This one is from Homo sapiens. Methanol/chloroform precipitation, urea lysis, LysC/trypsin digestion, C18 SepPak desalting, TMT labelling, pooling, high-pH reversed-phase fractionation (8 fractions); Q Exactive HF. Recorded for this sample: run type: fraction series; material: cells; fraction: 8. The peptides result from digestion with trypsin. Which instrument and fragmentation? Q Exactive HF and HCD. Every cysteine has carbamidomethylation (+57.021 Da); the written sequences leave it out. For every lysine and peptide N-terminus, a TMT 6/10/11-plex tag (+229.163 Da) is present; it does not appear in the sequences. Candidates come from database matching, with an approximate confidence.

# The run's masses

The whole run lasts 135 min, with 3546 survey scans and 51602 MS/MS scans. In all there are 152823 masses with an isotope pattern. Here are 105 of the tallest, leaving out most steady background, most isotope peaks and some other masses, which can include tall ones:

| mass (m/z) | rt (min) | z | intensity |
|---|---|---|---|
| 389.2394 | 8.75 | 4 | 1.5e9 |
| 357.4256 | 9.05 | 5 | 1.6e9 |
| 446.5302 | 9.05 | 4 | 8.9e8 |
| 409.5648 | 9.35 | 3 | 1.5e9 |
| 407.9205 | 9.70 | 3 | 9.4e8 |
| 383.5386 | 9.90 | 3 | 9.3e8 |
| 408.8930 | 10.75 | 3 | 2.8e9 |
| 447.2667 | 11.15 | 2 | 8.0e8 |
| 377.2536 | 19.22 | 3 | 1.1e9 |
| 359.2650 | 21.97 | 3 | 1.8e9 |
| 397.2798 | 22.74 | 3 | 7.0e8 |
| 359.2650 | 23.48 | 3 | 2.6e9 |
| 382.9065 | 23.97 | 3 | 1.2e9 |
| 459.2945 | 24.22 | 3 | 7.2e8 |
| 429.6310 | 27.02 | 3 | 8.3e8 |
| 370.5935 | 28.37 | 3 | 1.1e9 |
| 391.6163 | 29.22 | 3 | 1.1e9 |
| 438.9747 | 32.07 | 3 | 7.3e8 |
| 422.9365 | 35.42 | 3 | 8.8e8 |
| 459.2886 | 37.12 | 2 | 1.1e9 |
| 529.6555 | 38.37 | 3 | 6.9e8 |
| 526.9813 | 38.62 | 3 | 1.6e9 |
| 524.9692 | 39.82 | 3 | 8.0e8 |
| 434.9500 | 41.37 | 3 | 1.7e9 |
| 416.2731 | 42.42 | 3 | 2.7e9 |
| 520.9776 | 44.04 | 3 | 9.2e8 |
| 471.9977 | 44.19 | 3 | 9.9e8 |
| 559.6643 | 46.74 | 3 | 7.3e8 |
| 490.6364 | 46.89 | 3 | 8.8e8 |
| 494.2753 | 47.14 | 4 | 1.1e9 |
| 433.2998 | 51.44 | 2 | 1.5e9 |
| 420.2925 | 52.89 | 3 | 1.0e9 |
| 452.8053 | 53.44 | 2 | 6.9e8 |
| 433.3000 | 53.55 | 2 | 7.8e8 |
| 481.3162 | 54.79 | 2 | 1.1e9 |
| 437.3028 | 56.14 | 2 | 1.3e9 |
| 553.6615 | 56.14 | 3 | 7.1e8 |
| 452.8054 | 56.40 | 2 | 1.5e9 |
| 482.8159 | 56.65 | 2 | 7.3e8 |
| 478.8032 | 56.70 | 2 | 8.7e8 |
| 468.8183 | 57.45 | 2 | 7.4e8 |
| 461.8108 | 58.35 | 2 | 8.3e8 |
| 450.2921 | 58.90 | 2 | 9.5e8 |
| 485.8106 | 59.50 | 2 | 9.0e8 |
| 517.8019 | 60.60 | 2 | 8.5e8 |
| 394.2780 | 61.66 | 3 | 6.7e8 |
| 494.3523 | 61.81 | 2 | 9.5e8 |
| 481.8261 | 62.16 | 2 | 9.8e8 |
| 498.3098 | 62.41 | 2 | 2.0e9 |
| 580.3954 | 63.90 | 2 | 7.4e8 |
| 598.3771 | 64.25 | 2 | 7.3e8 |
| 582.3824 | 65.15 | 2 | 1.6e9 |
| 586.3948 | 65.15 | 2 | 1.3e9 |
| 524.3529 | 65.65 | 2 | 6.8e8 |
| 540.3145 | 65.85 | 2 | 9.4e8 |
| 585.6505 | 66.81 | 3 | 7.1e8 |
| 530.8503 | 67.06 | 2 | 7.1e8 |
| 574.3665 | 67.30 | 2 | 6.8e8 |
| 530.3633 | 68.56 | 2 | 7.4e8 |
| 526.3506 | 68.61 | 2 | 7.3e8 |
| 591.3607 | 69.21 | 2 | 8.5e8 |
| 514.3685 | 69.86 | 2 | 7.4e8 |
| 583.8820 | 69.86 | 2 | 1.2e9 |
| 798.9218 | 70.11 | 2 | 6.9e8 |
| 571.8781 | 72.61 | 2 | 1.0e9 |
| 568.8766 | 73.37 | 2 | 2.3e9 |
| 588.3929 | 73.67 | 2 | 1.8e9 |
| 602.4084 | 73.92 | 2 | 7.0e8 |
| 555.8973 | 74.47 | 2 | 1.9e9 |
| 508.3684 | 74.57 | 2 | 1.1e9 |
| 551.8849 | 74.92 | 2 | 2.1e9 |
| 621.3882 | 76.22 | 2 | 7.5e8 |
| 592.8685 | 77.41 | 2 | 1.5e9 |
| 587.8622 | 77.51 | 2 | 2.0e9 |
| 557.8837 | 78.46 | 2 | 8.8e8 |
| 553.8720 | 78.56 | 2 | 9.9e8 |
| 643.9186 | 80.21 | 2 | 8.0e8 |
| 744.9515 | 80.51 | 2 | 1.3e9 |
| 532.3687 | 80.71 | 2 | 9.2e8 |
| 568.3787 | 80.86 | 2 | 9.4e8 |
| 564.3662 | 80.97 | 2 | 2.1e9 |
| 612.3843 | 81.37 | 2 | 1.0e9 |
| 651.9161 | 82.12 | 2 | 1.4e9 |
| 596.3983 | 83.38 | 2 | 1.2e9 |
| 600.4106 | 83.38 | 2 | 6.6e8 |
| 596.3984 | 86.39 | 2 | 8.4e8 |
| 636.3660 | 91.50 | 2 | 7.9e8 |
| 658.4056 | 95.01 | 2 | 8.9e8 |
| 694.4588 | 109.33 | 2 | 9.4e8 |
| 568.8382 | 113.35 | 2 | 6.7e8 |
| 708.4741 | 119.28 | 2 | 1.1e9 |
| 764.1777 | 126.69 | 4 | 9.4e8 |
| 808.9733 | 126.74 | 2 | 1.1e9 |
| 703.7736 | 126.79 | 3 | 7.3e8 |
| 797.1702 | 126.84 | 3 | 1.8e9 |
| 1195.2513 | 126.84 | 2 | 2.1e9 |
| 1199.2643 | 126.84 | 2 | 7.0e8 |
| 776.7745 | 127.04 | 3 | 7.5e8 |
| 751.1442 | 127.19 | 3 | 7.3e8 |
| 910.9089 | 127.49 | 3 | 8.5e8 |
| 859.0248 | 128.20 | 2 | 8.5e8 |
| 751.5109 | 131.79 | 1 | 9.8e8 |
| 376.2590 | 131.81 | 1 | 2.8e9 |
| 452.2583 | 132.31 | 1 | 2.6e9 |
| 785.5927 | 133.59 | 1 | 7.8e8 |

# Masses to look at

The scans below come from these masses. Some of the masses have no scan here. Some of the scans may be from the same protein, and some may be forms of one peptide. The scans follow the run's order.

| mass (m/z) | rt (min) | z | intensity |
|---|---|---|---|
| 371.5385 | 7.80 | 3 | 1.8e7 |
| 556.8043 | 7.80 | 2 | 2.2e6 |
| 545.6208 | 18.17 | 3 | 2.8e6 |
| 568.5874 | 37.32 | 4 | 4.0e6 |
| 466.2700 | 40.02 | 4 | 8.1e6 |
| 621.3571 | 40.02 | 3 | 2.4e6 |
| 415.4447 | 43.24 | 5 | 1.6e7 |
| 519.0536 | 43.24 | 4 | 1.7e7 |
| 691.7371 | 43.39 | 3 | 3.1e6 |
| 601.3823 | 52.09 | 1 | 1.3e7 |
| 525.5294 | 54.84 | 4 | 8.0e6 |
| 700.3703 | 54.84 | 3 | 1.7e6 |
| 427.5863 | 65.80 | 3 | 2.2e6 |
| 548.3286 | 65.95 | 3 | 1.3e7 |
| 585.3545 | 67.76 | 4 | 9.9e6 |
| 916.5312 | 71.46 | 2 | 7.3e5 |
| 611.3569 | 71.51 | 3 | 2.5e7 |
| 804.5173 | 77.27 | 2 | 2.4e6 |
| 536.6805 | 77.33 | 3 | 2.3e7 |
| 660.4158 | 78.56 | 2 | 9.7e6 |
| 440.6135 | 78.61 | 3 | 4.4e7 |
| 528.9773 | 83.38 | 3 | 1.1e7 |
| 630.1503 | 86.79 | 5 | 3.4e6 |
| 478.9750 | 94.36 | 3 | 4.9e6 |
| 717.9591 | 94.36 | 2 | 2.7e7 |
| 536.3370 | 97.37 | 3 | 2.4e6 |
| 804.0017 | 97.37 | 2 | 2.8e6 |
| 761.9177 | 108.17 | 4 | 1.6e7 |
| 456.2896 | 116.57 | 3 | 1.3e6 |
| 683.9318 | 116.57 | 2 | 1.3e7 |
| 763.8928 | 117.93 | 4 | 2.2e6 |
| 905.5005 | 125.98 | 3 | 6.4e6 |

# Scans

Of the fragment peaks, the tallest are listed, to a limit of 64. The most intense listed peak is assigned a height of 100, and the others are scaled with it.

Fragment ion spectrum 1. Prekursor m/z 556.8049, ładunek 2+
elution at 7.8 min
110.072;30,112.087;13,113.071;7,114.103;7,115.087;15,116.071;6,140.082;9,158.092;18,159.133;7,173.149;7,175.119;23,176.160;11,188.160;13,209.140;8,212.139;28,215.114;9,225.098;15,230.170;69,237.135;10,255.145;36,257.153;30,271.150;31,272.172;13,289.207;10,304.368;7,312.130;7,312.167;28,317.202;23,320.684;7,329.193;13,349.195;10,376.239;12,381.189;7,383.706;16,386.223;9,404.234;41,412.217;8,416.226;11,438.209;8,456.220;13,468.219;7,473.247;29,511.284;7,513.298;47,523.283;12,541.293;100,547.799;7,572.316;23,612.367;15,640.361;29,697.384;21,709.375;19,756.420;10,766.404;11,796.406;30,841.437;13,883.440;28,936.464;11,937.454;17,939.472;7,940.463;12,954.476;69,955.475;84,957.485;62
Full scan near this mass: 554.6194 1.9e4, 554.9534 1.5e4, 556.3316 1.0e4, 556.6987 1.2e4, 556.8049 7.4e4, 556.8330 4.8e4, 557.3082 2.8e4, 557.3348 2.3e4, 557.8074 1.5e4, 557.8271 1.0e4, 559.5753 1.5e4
Best candidate: SSHVGSGPR
Confidence in the match: confident
Identified fragments: {"175.12": "y1", "272.17": "y2", "329.19": "y3", "416.23": "y4", "473.25": "y5", "572.32": "y6", "709.38": "y7", "796.41": "y8", "317.20": "b1", "404.23": "b2", "541.29": "b3", "640.36": "b4", "320.68": "b4^2+", "697.38": "b5", "349.20": "b5^2+", "841.44": "b7", "158.09": "y1-NH3", "255.15": "y2-NH3", "312.17": "y3-NH3", "456.22": "y5-NH3", "386.22": "b2-H2O", "523.28": "b3-H2O", "766.40": "b6-H2O", "383.71": "b6-H2O^2+", "412.22": "b7-H2O^2+", "289.21": "a1", "376.24": "a2", "513.30": "a3", "612.37": "a4", "547.80": "prec-H2O^2+", "209.14": "internal HV-CO", "225.10": "internal SH", "237.14": "internal HV", "381.19": "internal SHVG", "110.07": "H immonium", "112.09": "R-NH3 immonium", "230.17": "intact tag"}

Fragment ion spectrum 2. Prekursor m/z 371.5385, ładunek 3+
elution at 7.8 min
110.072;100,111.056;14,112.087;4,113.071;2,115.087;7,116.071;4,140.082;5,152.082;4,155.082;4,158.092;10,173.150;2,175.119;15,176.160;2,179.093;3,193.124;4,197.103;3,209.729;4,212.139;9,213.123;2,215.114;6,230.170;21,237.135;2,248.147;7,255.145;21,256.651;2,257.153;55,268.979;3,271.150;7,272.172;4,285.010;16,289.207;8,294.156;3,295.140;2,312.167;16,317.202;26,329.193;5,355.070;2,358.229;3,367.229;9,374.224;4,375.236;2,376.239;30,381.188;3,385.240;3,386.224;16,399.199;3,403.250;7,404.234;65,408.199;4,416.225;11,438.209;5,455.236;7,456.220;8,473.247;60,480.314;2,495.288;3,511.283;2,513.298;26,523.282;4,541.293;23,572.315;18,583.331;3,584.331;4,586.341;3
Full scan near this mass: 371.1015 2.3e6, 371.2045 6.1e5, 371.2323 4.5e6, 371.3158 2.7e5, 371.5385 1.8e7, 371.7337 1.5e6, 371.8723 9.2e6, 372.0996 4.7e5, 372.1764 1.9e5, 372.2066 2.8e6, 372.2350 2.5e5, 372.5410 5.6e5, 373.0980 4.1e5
The same neutral mass as scan 1, at another charge and at about the same time. The peaks in common include that scan's b2, b3, y1, y2, y3, y4, y5 and y6.
Best candidate: SSHVGSGPR
Confidence in the match: confident
Identified fragments: {"175.12": "y1", "272.17": "y2", "329.19": "y3", "416.23": "y4", "473.25": "y5", "572.32": "y6", "317.20": "b1", "404.23": "b2", "541.29": "b3", "271.15": "b3^2+", "158.09": "y1-NH3", "255.15": "y2-NH3", "312.17": "y3-NH3", "399.20": "y4-NH3", "455.24": "y5-H2O", "456.22": "y5-NH3", "386.22": "b2-H2O", "523.28": "b3-H2O", "289.21": "a1", "376.24": "a2", "513.30": "a3", "155.08": "internal GP", "237.14": "internal HV", "294.16": "internal HVG", "381.19": "internal SHVG", "110.07": "H immonium", "112.09": "R-NH3 immonium", "230.17": "intact tag"}

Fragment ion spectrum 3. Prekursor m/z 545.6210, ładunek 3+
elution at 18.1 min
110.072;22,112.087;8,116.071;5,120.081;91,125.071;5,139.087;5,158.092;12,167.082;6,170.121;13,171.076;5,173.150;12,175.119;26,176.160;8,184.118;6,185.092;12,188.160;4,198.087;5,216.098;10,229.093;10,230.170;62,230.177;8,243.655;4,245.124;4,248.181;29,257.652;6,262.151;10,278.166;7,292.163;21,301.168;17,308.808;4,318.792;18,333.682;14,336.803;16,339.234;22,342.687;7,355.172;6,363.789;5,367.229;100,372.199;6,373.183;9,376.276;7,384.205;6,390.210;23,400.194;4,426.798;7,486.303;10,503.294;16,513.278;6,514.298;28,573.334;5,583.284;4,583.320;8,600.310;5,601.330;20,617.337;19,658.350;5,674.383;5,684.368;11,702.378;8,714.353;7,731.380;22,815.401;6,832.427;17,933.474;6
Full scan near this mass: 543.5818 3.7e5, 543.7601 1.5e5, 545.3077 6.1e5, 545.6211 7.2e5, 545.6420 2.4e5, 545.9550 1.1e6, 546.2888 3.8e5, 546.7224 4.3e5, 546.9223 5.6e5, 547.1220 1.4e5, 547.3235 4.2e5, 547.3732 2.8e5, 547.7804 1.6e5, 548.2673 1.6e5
Best candidate: HFSTTTNNIQSR
Confidence in the match: confident
Identified fragments: {"175.12": "y1", "262.15": "y2", "390.21": "y3", "503.29": "y4", "617.34": "y5", "731.38": "y6", "832.43": "y7", "933.47": "y8", "367.23": "b1", "184.12": "b1^2+", "514.30": "b2", "257.65": "b2^2+", "601.33": "b3", "301.17": "b3^2+", "702.38": "b4", "158.09": "y1-NH3", "245.12": "y2-NH3", "372.20": "y3-H2O", "373.18": "y3-NH3", "600.31": "y5-NH3", "714.35": "y6-NH3", "815.40": "y7-NH3", "583.32": "b3-H2O", "292.16": "b3-H2O^2+", "684.37": "b4-H2O", "342.69": "b4-H2O^2+", "339.23": "a1", "486.30": "a2", "573.33": "a3", "674.38": "a4", "198.09": "internal TN-H2O", "216.10": "internal TN", "229.09": "internal NN", "110.07": "H immonium", "112.09": "R-NH3 immonium", "120.08": "F immonium", "230.17": "intact tag"}

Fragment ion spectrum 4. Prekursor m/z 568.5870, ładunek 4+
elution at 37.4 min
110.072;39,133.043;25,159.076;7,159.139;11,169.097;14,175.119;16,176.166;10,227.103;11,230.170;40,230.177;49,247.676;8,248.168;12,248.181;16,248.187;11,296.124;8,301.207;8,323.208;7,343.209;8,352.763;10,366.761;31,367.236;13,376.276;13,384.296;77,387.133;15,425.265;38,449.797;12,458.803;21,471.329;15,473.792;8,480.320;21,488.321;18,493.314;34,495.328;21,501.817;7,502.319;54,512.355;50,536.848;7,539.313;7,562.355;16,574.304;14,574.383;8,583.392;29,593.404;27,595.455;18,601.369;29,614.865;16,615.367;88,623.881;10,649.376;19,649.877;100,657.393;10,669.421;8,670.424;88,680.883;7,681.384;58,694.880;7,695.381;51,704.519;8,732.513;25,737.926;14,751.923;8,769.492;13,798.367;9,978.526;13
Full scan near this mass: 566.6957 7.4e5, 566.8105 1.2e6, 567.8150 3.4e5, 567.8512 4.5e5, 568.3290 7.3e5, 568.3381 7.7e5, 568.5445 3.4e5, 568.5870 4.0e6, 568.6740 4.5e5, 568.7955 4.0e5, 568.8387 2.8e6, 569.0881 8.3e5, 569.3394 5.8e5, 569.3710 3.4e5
Best candidate: unassigned

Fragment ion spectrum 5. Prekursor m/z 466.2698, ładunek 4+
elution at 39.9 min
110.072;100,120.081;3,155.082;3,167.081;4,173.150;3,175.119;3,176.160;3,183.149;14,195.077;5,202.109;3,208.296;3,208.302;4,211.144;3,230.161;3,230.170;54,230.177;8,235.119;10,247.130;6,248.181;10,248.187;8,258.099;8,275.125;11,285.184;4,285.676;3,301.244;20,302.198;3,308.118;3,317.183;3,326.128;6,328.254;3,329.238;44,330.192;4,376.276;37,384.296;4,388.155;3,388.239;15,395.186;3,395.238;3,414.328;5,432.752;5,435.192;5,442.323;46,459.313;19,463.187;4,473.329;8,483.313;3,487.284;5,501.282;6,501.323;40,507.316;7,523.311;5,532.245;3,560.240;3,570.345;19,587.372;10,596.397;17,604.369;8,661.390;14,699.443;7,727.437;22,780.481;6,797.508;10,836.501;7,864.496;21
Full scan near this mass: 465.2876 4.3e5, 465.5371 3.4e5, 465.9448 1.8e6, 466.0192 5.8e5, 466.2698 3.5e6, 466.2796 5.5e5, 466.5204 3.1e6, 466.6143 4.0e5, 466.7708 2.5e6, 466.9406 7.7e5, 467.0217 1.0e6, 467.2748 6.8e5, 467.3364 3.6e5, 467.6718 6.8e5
Best candidate: VLPGMHHPIQM[Oxidation]K
Confidence in the match: confident
Identified fragments: {"376.28": "y1", "523.31": "y2", "329.24": "b1", "442.32": "b2", "596.40": "b4", "727.44": "b5", "864.50": "b6", "432.75": "b6^2+", "501.28": "b7^2+", "459.31": "y2-CH4SO", "587.37": "y3-CH4SO", "797.51": "y5-CH4SO", "301.24": "a1", "414.33": "a2", "699.44": "a5", "836.50": "a6", "155.08": "internal PG", "183.15": "internal LP-CO", "211.14": "internal LP", "235.12": "internal HP", "247.13": "internal HH-CO", "275.13": "internal HH", "326.13": "internal GMH", "463.19": "internal GMHH", "560.24": "internal PGMHH", "110.07": "H immonium", "230.17": "intact tag"}

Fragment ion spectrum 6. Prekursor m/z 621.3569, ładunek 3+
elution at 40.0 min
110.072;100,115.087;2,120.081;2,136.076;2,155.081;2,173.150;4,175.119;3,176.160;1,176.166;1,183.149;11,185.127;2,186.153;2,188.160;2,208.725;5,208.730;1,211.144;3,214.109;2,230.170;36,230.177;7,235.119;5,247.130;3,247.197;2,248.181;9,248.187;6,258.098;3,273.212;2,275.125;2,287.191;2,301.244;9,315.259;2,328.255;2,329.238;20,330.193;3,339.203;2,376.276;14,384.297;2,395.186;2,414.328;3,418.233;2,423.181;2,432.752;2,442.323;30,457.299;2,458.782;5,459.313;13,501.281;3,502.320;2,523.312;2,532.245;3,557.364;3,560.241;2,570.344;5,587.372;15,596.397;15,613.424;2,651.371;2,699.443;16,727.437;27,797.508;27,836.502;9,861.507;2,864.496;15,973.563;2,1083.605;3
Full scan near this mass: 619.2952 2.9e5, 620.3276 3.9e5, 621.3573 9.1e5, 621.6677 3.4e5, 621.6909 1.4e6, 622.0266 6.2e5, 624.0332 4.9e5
Same neutral mass as scan 5, in a different charge state and at about the same time. Shared peaks include scan 5's b2, b4, b5, b6, b6^2+, b7^2+, y1 and y2.
Best candidate: VLPGMHHPIQM[Oxidation]K
Confidence in the match: confident
Identified fragments: {"376.28": "y1", "523.31": "y2", "651.37": "y3", "861.51": "y5", "329.24": "b1", "442.32": "b2", "596.40": "b4", "727.44": "b5", "864.50": "b6", "432.75": "b6^2+", "501.28": "b7^2+", "459.31": "y2-CH4SO", "587.37": "y3-CH4SO", "797.51": "y5-CH4SO", "301.24": "a1", "414.33": "a2", "699.44": "a5", "836.50": "a6", "155.08": "internal PG", "183.15": "internal LP-CO", "211.14": "internal LP", "235.12": "internal HP", "247.13": "internal HH-CO", "275.13": "internal HH", "339.20": "internal PIQ", "423.18": "internal PGMH", "560.24": "internal PGMHH", "110.07": "H immonium", "230.17": "intact tag"}

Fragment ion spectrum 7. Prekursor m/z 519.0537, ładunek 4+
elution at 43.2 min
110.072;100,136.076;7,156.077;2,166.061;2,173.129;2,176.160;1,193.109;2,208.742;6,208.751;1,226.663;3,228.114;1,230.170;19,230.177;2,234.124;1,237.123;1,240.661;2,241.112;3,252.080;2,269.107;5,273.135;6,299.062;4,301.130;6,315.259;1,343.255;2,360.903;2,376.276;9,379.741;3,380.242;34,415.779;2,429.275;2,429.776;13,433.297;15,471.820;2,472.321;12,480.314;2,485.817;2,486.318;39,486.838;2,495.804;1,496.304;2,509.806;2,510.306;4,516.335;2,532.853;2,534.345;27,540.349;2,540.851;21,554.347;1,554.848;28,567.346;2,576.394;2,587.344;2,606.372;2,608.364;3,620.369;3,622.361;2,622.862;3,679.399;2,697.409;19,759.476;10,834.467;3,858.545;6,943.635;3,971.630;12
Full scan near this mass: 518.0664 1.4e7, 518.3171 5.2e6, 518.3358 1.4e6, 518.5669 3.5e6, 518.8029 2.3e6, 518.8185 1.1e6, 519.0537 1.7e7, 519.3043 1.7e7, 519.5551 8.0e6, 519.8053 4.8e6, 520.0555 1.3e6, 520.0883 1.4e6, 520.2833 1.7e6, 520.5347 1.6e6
Best candidate: KGDVLHMHYTGK
Confidence in the match: confident
Identified fragments: {"376.28": "y1", "433.30": "y2", "534.35": "y3", "697.41": "y4", "834.47": "y5", "759.48": "b3", "380.24": "b3^2+", "858.55": "b4", "429.78": "b4^2+", "971.63": "b5", "486.32": "b5^2+", "554.85": "b6^2+", "620.37": "b7^2+", "516.34": "y3-H2O", "679.40": "y4-H2O", "943.64": "a5", "241.11": "internal HM-CO", "269.11": "internal HM", "273.14": "internal HY-CO", "301.13": "internal HY", "110.07": "H immonium", "136.08": "Y immonium", "230.17": "intact tag"}

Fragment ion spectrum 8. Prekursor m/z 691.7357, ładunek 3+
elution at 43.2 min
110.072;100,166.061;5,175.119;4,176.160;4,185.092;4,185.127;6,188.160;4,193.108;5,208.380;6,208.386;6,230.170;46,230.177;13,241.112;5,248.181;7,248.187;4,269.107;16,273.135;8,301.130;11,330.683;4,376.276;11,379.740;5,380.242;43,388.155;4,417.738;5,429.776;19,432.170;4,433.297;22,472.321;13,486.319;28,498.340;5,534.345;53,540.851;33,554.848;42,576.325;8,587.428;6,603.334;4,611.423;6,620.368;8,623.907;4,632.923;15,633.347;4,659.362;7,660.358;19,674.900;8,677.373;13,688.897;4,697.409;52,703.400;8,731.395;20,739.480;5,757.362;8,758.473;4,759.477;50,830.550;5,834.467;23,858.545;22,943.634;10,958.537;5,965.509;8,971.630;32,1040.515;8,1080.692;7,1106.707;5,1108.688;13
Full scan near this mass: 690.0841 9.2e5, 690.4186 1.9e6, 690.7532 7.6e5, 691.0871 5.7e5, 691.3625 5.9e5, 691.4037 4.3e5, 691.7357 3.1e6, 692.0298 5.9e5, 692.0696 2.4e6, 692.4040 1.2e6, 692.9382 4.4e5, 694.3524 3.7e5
Same neutral mass as scan 7, in a different charge state and at about the same time. Shared peaks include that scan's b5^2+, b6^2+, b7^2+, y1, y2, y3, y4 and y5.
Best candidate: KGDVLHMHYTGK
Confidence in the match: confident
Identified fragments: {"376.28": "y1", "433.30": "y2", "534.35": "y3", "697.41": "y4", "834.47": "y5", "417.74": "y5^2+", "965.51": "y6", "587.43": "b1", "759.48": "b3", "380.24": "b3^2+", "858.55": "b4", "429.78": "b4^2+", "971.63": "b5", "486.32": "b5^2+", "1108.69": "b6", "554.85": "b6^2+", "620.37": "b7^2+", "688.90": "b8^2+", "830.55": "a4", "943.63": "a5", "1080.69": "a6", "241.11": "internal HM-CO", "269.11": "internal HM", "273.14": "internal HY-CO", "301.13": "internal HY", "432.17": "internal MHY", "110.07": "H immonium", "230.17": "intact tag"}

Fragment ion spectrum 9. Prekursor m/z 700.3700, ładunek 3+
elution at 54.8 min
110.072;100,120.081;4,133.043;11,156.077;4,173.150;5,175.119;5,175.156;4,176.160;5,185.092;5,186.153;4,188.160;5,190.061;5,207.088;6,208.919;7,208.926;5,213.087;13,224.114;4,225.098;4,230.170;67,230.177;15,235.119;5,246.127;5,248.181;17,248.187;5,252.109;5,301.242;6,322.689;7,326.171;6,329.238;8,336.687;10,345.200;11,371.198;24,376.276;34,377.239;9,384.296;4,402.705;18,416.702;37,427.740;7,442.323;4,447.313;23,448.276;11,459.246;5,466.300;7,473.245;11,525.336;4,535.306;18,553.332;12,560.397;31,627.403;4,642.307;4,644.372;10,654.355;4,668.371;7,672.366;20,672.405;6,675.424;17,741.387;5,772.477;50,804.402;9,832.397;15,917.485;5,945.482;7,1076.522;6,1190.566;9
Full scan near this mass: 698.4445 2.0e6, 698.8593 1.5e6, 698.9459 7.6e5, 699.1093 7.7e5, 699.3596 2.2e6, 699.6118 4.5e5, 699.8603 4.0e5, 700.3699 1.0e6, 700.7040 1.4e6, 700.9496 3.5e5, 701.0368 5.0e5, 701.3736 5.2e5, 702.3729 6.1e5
Best candidate: FASHCLMNHPDLAK
Confidence in the match: confident
Identified fragments: {"376.28": "y1", "447.31": "y2", "560.40": "y3", "675.42": "y4", "772.48": "y5", "377.24": "b1", "448.28": "b2", "535.31": "b3", "672.37": "b4", "336.69": "b4^2+", "832.40": "b5", "416.70": "b5^2+", "945.48": "b6", "473.25": "b6^2+", "1076.52": "b7", "1190.57": "b8", "654.36": "b4-H2O", "644.37": "a4", "804.40": "a5", "917.49": "a6", "185.09": "internal PD-CO", "207.09": "internal SH-H2O", "213.09": "internal PD", "224.11": "internal NH-CO", "225.10": "internal SH", "235.12": "internal HP", "252.11": "internal NH", "326.17": "internal PDL", "110.07": "H immonium", "120.08": "F immonium", "133.04": "C(cam) immonium", "230.17": "intact tag"}

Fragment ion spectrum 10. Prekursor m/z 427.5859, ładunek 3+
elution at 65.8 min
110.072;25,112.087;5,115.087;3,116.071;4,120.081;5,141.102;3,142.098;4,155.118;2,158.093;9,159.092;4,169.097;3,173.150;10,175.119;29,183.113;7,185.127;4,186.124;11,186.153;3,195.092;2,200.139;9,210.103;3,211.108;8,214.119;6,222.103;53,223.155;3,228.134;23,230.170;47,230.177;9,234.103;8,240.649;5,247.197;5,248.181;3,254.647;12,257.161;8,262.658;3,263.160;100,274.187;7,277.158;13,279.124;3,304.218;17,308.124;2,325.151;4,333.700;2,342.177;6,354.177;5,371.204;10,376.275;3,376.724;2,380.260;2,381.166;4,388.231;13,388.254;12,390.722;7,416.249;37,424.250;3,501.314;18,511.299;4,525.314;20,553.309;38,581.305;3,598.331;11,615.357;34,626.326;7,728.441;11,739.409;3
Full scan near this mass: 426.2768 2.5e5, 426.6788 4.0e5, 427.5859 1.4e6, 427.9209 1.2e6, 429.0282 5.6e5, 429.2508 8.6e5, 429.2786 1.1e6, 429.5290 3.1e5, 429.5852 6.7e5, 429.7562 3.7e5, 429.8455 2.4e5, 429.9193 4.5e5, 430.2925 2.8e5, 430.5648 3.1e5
Best candidate: WHLNLNVR
Confidence in the match: confident
Identified fragments: {"175.12": "y1", "274.19": "y2", "388.23": "y3", "501.31": "y4", "615.36": "y5", "728.44": "y6", "416.25": "b1", "553.31": "b2", "277.16": "b2^2+", "333.70": "b3^2+", "390.72": "b4^2+", "158.09": "y1-NH3", "257.16": "y2-NH3", "371.20": "y3-NH3", "598.33": "y5-NH3", "388.25": "a1", "525.31": "a2", "186.12": "internal NV-CO", "200.14": "internal LN-CO", "214.12": "internal NV", "228.13": "internal LN", "342.18": "internal NLN", "110.07": "H immonium", "112.09": "R-NH3 immonium", "159.09": "W immonium", "230.17": "intact tag"}

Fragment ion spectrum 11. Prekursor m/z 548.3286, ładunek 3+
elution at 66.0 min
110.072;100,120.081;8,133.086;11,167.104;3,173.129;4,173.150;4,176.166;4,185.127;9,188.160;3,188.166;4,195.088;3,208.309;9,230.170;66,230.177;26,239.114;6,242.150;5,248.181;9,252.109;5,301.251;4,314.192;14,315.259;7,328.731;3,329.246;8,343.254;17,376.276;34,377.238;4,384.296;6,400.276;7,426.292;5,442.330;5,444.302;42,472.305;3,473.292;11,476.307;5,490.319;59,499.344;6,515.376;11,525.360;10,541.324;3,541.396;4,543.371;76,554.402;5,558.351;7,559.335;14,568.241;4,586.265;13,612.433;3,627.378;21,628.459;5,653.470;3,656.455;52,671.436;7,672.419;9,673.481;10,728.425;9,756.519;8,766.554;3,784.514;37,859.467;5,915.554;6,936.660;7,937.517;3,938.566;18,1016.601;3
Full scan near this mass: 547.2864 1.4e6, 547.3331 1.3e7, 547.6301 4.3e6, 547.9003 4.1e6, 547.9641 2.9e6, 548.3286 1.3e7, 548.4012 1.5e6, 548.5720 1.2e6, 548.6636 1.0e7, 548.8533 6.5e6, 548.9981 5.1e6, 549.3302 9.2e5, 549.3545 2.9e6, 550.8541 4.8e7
Best candidate: LTVLQMTHNK
Confidence in the match: confident
Identified fragments: {"376.28": "y1", "490.32": "y2", "627.38": "y3", "314.19": "y3^2+", "728.43": "y4", "859.47": "y5", "343.25": "b1", "444.30": "b2", "543.37": "b3", "656.46": "b4", "784.51": "b5", "915.55": "b6", "1016.60": "b7", "472.31": "y2-H2O", "473.29": "y2-NH3", "426.29": "b2-H2O", "525.36": "b3-H2O", "315.26": "a1", "515.38": "a3", "628.46": "a4", "756.52": "a5", "239.11": "internal TH", "242.15": "internal LQ", "252.11": "internal HN", "110.07": "H immonium", "230.17": "intact tag"}

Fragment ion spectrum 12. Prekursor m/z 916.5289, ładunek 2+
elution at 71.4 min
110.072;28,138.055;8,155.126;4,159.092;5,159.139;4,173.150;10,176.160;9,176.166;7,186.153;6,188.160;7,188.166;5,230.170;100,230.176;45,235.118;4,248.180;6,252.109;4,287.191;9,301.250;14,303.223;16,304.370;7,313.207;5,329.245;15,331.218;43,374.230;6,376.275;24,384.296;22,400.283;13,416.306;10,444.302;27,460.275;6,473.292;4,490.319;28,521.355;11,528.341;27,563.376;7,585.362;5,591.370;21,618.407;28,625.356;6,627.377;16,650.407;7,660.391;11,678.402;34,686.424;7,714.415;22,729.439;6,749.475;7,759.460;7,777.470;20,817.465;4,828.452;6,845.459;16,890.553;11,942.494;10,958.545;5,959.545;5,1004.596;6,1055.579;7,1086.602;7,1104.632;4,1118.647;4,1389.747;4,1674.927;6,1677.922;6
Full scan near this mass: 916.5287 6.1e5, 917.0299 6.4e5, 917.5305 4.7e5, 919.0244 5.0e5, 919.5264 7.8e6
Best candidate: TLFSVINNSHNK
Confidence in the match: confident
Identified fragments: {"376.28": "y1", "490.32": "y2", "627.38": "y3", "714.42": "y4", "828.45": "y5", "942.49": "y6", "1055.58": "y7", "331.22": "b1", "444.30": "b2", "591.37": "b3", "678.40": "b4", "777.47": "b5", "890.55": "b6", "1004.60": "b7", "1118.65": "b8", "473.29": "y2-NH3", "660.39": "b4-H2O", "759.46": "b5-H2O", "303.22": "a1", "416.31": "a2", "563.38": "a3", "650.41": "a4", "749.48": "a5", "252.11": "internal HN", "110.07": "H immonium", "230.17": "intact tag"}

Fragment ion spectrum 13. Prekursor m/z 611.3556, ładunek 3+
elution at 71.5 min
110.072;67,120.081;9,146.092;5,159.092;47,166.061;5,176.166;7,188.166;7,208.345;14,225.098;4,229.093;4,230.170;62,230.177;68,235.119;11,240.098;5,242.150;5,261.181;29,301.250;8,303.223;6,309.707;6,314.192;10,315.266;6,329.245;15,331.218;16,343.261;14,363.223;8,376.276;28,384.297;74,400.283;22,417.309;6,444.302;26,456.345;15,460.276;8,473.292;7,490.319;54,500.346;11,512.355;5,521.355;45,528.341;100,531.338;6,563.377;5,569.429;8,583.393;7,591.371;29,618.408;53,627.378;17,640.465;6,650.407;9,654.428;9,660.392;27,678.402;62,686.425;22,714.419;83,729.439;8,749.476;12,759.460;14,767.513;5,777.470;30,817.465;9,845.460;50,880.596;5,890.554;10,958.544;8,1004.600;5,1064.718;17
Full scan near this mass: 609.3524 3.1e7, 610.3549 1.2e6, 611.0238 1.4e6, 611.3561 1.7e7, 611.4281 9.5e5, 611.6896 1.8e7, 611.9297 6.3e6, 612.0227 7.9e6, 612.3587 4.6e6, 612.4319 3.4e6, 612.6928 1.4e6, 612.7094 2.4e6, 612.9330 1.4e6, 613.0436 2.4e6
Same neutral mass as scan 12, in a different charge state and at about the same time. Recurring here: that scan's b3, b4, b5, b6, b7, y1, y2 and y3.
Best candidate: TLFSVINNSHNK
Confidence in the match: confident
Identified fragments: {"376.28": "y1", "490.32": "y2", "627.38": "y3", "314.19": "y3^2+", "331.22": "b1", "444.30": "b2", "591.37": "b3", "678.40": "b4", "777.47": "b5", "890.55": "b6", "1004.60": "b7", "473.29": "y2-NH3", "660.39": "b4-H2O", "759.46": "b5-H2O", "303.22": "a1", "563.38": "a3", "650.41": "a4", "749.48": "a5", "110.07": "H immonium", "120.08": "F immonium", "230.17": "intact tag"}

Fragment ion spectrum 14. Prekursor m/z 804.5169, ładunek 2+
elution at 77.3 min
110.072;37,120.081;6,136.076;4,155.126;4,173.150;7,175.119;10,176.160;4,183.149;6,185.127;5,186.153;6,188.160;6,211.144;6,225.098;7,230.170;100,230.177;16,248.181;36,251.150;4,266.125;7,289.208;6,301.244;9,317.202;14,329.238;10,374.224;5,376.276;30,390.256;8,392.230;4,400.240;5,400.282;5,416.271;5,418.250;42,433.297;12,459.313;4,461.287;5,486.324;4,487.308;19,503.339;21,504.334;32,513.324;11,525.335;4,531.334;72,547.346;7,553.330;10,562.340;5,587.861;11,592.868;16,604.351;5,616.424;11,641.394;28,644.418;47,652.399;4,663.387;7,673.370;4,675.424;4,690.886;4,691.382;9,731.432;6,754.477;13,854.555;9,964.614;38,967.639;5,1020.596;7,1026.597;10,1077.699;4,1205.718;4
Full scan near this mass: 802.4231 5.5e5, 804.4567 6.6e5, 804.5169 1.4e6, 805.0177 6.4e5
Best candidate: STLIPILHQK
Confidence in the match: confident
Identified fragments: {"376.28": "y1", "504.33": "y2", "641.39": "y3", "754.48": "y4", "964.61": "y6", "1077.70": "y7", "317.20": "b1", "418.25": "b2", "531.33": "b3", "644.42": "b4", "854.56": "b6", "967.64": "b7", "486.32": "y2-H2O", "487.31": "y2-NH3", "400.24": "b2-H2O", "513.32": "b3-H2O", "289.21": "a1", "390.26": "a2", "503.34": "a3", "616.42": "a4", "183.15": "internal IP-CO", "211.14": "internal IP", "251.15": "internal LH", "266.13": "internal HQ", "461.29": "internal PILH", "110.07": "H immonium", "230.17": "intact tag"}

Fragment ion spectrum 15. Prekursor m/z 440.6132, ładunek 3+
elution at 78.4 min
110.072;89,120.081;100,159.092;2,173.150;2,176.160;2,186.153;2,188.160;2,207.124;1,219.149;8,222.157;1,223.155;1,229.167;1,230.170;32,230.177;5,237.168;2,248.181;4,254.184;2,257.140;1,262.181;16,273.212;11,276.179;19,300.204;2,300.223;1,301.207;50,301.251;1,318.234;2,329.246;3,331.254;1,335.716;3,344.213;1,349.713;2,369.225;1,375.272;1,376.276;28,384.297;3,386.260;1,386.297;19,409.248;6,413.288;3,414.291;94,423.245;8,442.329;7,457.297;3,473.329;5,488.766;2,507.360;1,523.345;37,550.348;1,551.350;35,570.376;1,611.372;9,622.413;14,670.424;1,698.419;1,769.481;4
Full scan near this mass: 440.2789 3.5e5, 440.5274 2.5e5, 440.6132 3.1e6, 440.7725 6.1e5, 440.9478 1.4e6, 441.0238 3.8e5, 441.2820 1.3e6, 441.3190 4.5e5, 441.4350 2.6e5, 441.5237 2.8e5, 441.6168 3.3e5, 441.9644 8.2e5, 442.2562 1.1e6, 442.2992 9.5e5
Best candidate: ALHFVFK
Confidence in the match: confident
Identified fragments: {"376.28": "y1", "523.35": "y2", "622.41": "y3", "769.48": "y4", "301.21": "b1", "414.29": "b2", "551.35": "b3", "276.18": "b3^2+", "698.42": "b4", "349.71": "b4^2+", "273.21": "a1", "386.30": "a2", "670.42": "a4", "110.07": "H immonium", "120.08": "F immonium", "230.17": "intact tag"}

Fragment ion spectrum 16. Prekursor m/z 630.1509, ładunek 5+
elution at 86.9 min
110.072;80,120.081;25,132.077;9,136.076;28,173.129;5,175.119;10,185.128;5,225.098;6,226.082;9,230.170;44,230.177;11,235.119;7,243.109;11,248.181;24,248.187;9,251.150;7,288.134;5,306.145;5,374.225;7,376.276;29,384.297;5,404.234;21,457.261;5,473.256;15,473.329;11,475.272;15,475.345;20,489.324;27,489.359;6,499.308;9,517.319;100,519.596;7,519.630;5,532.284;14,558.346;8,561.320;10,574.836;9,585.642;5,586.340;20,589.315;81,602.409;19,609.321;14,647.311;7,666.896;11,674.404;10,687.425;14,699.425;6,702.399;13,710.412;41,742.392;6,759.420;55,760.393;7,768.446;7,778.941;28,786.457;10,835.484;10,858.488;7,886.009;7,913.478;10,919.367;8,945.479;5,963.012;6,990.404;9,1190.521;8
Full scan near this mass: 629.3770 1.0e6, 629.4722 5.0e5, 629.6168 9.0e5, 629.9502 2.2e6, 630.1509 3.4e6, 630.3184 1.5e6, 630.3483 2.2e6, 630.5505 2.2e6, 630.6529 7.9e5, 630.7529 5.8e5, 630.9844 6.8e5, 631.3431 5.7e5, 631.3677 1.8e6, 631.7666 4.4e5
Best candidate: GSTNLGVNQAGFTLHSAIYAARPDVK isolated at M+1
Confidence in the match: confident
Identified fragments: {"376.28": "y1", "475.35": "y2", "687.43": "y4", "574.84": "y8^2+", "666.90": "y10^2+", "710.41": "y11^2+", "778.94": "y12^2+", "519.63": "y12^3+", "835.48": "y13^2+", "886.01": "y14^2+", "374.23": "b2", "475.27": "b3", "589.32": "b4", "702.40": "b5", "759.42": "b6", "858.49": "b7", "457.26": "b3-H2O", "742.39": "b6-NH3", "561.32": "a4", "674.40": "a5", "185.13": "internal AI", "225.10": "internal HS", "243.11": "internal NQ", "251.15": "internal LH", "288.13": "internal GFT-H2O", "306.15": "internal GFT", "110.07": "H immonium", "120.08": "F immonium", "136.08": "Y immonium", "230.17": "intact tag"}

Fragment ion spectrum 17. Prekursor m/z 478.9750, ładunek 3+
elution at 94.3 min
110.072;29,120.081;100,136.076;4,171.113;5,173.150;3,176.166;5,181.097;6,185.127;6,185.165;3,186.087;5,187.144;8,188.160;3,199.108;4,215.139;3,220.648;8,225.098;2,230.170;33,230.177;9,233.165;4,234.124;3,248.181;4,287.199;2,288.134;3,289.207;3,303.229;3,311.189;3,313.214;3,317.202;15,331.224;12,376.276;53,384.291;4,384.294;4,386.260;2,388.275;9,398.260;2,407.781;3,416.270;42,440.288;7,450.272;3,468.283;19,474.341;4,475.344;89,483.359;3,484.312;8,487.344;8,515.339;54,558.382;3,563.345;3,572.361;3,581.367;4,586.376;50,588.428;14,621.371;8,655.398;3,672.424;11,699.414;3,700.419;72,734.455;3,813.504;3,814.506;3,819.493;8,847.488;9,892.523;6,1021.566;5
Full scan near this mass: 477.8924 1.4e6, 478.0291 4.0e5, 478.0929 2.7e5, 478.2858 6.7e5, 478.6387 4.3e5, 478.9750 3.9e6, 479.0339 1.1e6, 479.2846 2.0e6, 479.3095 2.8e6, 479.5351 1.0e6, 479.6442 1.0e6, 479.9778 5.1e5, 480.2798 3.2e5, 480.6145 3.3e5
Best candidate: SVVANFIVK
Confidence in the match: confident
Identified fragments: {"376.28": "y1", "475.34": "y2", "588.43": "y3", "317.20": "b1", "416.27": "b2", "515.34": "b3", "586.38": "b4", "700.42": "b5", "847.49": "b6", "398.26": "b2-H2O", "289.21": "a1", "388.28": "a2", "487.34": "a3", "558.38": "a4", "672.42": "a5", "819.49": "a6", "171.11": "internal VA", "186.09": "internal AN", "120.08": "F immonium", "230.17": "intact tag"}

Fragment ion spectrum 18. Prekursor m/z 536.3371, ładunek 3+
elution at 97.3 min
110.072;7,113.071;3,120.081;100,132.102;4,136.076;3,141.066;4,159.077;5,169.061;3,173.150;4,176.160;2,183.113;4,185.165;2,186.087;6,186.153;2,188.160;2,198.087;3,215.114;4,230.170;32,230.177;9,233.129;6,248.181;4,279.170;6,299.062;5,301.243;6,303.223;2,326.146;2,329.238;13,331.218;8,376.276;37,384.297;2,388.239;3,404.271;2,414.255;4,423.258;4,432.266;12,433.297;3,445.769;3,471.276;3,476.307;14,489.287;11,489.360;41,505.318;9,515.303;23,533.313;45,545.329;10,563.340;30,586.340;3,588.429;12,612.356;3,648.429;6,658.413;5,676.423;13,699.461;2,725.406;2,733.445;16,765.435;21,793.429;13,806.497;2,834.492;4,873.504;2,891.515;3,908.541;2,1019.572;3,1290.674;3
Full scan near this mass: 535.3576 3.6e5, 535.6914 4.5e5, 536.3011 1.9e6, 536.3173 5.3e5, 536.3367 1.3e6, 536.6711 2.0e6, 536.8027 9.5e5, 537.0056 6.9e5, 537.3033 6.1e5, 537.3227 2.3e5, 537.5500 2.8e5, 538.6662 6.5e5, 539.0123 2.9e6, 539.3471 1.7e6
Best candidate: VFSLGTGQVIK
Confidence in the match: confident
Identified fragments: {"376.28": "y1", "489.36": "y2", "588.43": "y3", "329.24": "b1", "476.31": "b2", "563.34": "b3", "676.42": "b4", "733.45": "b5", "834.49": "b6", "891.52": "b7", "1019.57": "b8", "699.46": "y4-NH3", "545.33": "b3-H2O", "658.41": "b4-H2O", "873.50": "b7-H2O", "301.24": "a1", "648.43": "a4", "806.50": "a6", "141.07": "internal GT-H2O", "159.08": "internal GT", "186.09": "internal GQ", "120.08": "F immonium", "230.17": "intact tag"}

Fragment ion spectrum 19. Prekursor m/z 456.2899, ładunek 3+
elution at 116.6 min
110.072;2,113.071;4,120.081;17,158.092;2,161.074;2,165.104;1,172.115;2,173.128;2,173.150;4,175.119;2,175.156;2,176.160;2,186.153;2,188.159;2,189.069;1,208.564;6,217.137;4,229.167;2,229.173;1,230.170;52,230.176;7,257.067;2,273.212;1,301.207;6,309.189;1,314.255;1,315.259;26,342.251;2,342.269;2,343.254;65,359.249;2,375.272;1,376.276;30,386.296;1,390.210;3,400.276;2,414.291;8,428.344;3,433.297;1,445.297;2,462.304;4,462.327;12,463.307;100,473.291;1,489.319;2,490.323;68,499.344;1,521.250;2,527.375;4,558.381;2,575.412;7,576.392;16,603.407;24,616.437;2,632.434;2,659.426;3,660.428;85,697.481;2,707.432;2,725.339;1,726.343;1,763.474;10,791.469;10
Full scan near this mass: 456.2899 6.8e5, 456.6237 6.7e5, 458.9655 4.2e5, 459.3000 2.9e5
Best candidate: LFIGMISK
Confidence in the match: confident
Identified fragments: {"376.28": "y1", "463.31": "y2", "576.39": "y3", "707.43": "y4", "343.25": "b1", "490.32": "b2", "603.41": "b3", "660.43": "b4", "791.47": "b5", "359.25": "y1-NH3", "445.30": "y2-H2O", "558.38": "y3-H2O", "315.26": "a1", "462.33": "a2", "575.41": "a3", "632.43": "a4", "763.47": "a5", "161.07": "internal GM-CO", "189.07": "internal GM", "120.08": "F immonium", "230.17": "intact tag"}

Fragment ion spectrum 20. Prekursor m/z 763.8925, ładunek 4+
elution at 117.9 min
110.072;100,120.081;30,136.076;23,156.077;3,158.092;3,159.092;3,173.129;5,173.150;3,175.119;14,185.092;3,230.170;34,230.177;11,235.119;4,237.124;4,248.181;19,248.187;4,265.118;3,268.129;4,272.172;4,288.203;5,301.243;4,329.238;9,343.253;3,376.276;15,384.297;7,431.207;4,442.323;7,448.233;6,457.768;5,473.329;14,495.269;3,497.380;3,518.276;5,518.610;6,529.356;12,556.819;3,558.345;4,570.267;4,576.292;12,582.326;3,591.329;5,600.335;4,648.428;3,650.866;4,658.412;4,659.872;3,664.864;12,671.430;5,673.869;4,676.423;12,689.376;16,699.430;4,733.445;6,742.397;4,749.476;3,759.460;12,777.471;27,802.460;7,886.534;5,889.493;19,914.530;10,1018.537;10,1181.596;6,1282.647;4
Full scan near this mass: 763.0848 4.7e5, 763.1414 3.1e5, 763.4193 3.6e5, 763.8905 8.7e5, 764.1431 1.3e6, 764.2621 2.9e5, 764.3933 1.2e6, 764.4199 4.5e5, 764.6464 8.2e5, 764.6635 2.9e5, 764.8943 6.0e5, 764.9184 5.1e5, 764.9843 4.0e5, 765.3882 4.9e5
Best candidate: VLSFTHPTSFHSAETYESLLQCLR
Confidence in the match: confident
Identified fragments: {"175.12": "y1", "288.20": "y2", "448.23": "y3", "576.29": "y4", "689.38": "y5", "802.46": "y6", "889.49": "y7", "1018.54": "y8", "1181.60": "y9", "1282.65": "y10", "329.24": "b1", "442.32": "b2", "529.36": "b3", "676.42": "b4", "777.47": "b5", "914.53": "b6", "457.77": "b6^2+", "556.82": "b8^2+", "600.34": "b9^2+", "673.87": "b10^2+", "742.40": "b11^2+", "495.27": "b11^3+", "158.09": "y1-NH3", "431.21": "y3-NH3", "658.41": "b4-H2O", "759.46": "b5-H2O", "591.33": "b9-H2O^2+", "664.86": "b10-H2O^2+", "301.24": "a1", "648.43": "a4", "749.48": "a5", "886.53": "a6", "235.12": "internal HP", "237.12": "internal TY-CO", "265.12": "internal TY", "570.27": "internal PTSFH", "110.07": "H immonium", "120.08": "F immonium", "136.08": "Y immonium", "230.17": "intact tag"}

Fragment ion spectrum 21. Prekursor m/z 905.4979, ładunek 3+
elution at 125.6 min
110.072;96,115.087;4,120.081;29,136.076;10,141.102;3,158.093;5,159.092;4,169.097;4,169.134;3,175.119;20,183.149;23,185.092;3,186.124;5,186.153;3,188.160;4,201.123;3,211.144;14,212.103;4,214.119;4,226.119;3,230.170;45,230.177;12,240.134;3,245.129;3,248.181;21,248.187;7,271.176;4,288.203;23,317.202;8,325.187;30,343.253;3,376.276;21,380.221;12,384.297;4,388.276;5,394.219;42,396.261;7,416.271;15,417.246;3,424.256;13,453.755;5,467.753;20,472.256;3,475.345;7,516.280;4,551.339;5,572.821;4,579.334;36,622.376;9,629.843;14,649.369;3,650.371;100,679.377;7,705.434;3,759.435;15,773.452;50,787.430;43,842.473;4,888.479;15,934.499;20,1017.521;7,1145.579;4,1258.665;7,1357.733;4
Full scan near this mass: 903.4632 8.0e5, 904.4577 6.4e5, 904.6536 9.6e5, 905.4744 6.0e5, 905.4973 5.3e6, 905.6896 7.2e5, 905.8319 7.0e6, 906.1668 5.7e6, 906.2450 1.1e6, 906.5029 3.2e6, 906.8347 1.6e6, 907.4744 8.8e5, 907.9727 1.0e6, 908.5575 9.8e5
Best candidate: unknown

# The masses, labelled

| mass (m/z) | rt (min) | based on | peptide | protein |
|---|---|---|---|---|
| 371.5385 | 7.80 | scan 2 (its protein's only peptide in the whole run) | SSHVGSGPR | NUDT16 (rests on one peptide) |
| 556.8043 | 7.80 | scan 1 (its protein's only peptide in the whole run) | SSHVGSGPR | NUDT16 (rests on one peptide) |
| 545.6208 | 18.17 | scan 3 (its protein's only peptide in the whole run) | HFSTTTNNIQSR | TAF6 (rests on one peptide) |
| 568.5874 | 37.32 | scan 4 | unlabelled | - |
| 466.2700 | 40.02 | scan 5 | VLPGMHHPIQM[Oxidation]K | CELF1 |
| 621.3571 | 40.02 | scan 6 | VLPGMHHPIQM[Oxidation]K | CELF1 |
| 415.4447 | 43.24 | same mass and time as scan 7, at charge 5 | KGDVLHMHYTGK | FKBP2 |
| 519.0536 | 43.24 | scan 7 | KGDVLHMHYTGK | FKBP2 |
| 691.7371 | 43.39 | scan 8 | KGDVLHMHYTGK | FKBP2 |
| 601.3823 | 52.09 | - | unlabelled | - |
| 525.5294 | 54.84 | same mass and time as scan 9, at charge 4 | FASHCLMNHPDLAK | PDS5A (or a close relative) |
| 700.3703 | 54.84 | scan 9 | FASHCLMNHPDLAK | PDS5A (or a close relative) |
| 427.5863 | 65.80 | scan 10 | WHLNLNVR | RABGAP1 |
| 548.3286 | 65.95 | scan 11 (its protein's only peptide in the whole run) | LTVLQMTHNK | OPTN (rests on one peptide) |
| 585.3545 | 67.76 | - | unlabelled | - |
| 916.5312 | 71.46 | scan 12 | TLFSVINNSHNK | PDS5A |
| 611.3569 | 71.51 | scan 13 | TLFSVINNSHNK | PDS5A |
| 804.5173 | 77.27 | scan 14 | STLIPILHQK | PDS5A |
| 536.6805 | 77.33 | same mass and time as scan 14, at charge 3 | STLIPILHQK | PDS5A |
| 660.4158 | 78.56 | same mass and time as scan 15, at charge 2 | ALHFVFK | GLOD4 |
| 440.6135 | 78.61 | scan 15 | ALHFVFK | GLOD4 |
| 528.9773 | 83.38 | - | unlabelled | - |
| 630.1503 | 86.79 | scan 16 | GSTNLGVNQAGFTLHSAIYAARPDVK isolated at M+1 | ADD1 |
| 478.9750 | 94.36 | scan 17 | SVVANFIVK | PDS5A |
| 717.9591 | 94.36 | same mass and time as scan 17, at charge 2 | SVVANFIVK | PDS5A |
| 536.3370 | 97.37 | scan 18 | VFSLGTGQVIK | FKBP2 |
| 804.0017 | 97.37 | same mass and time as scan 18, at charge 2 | VFSLGTGQVIK | FKBP2 |
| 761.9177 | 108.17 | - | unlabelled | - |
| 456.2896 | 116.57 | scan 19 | LFIGMISK | CELF1 |
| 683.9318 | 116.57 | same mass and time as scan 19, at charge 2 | LFIGMISK | CELF1 |
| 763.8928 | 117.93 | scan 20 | VLSFTHPTSFHSAETYESLLQCLR | PDS5A |
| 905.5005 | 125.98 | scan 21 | unlabelled | - |

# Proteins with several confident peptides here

- Scans 5, 6 and 19: 2 peptides of CUGBP Elav-like family member 1 (CELF1, Q92879). These scans cover residues 84-95 and 110-117 of its 486 residues.
- Scans 7, 8 and 18: 2 peptides of Peptidyl-prolyl cis-trans isomerase FKBP2 (FKBP2, P26885). These scans cover residues 48-59 and 77-87 of its 142 residues.
- Scans 9, 12, 13, 14, 17 and 20: 5 peptides of Sister chromatid cohesion protein PDS5 homolog A (PDS5A, Q29RF7). These scans cover residues 170-181, 346-359, 665-688, 718-727 and 797-805 of its 1337 residues. 1 of the peptides could also come from a close relative.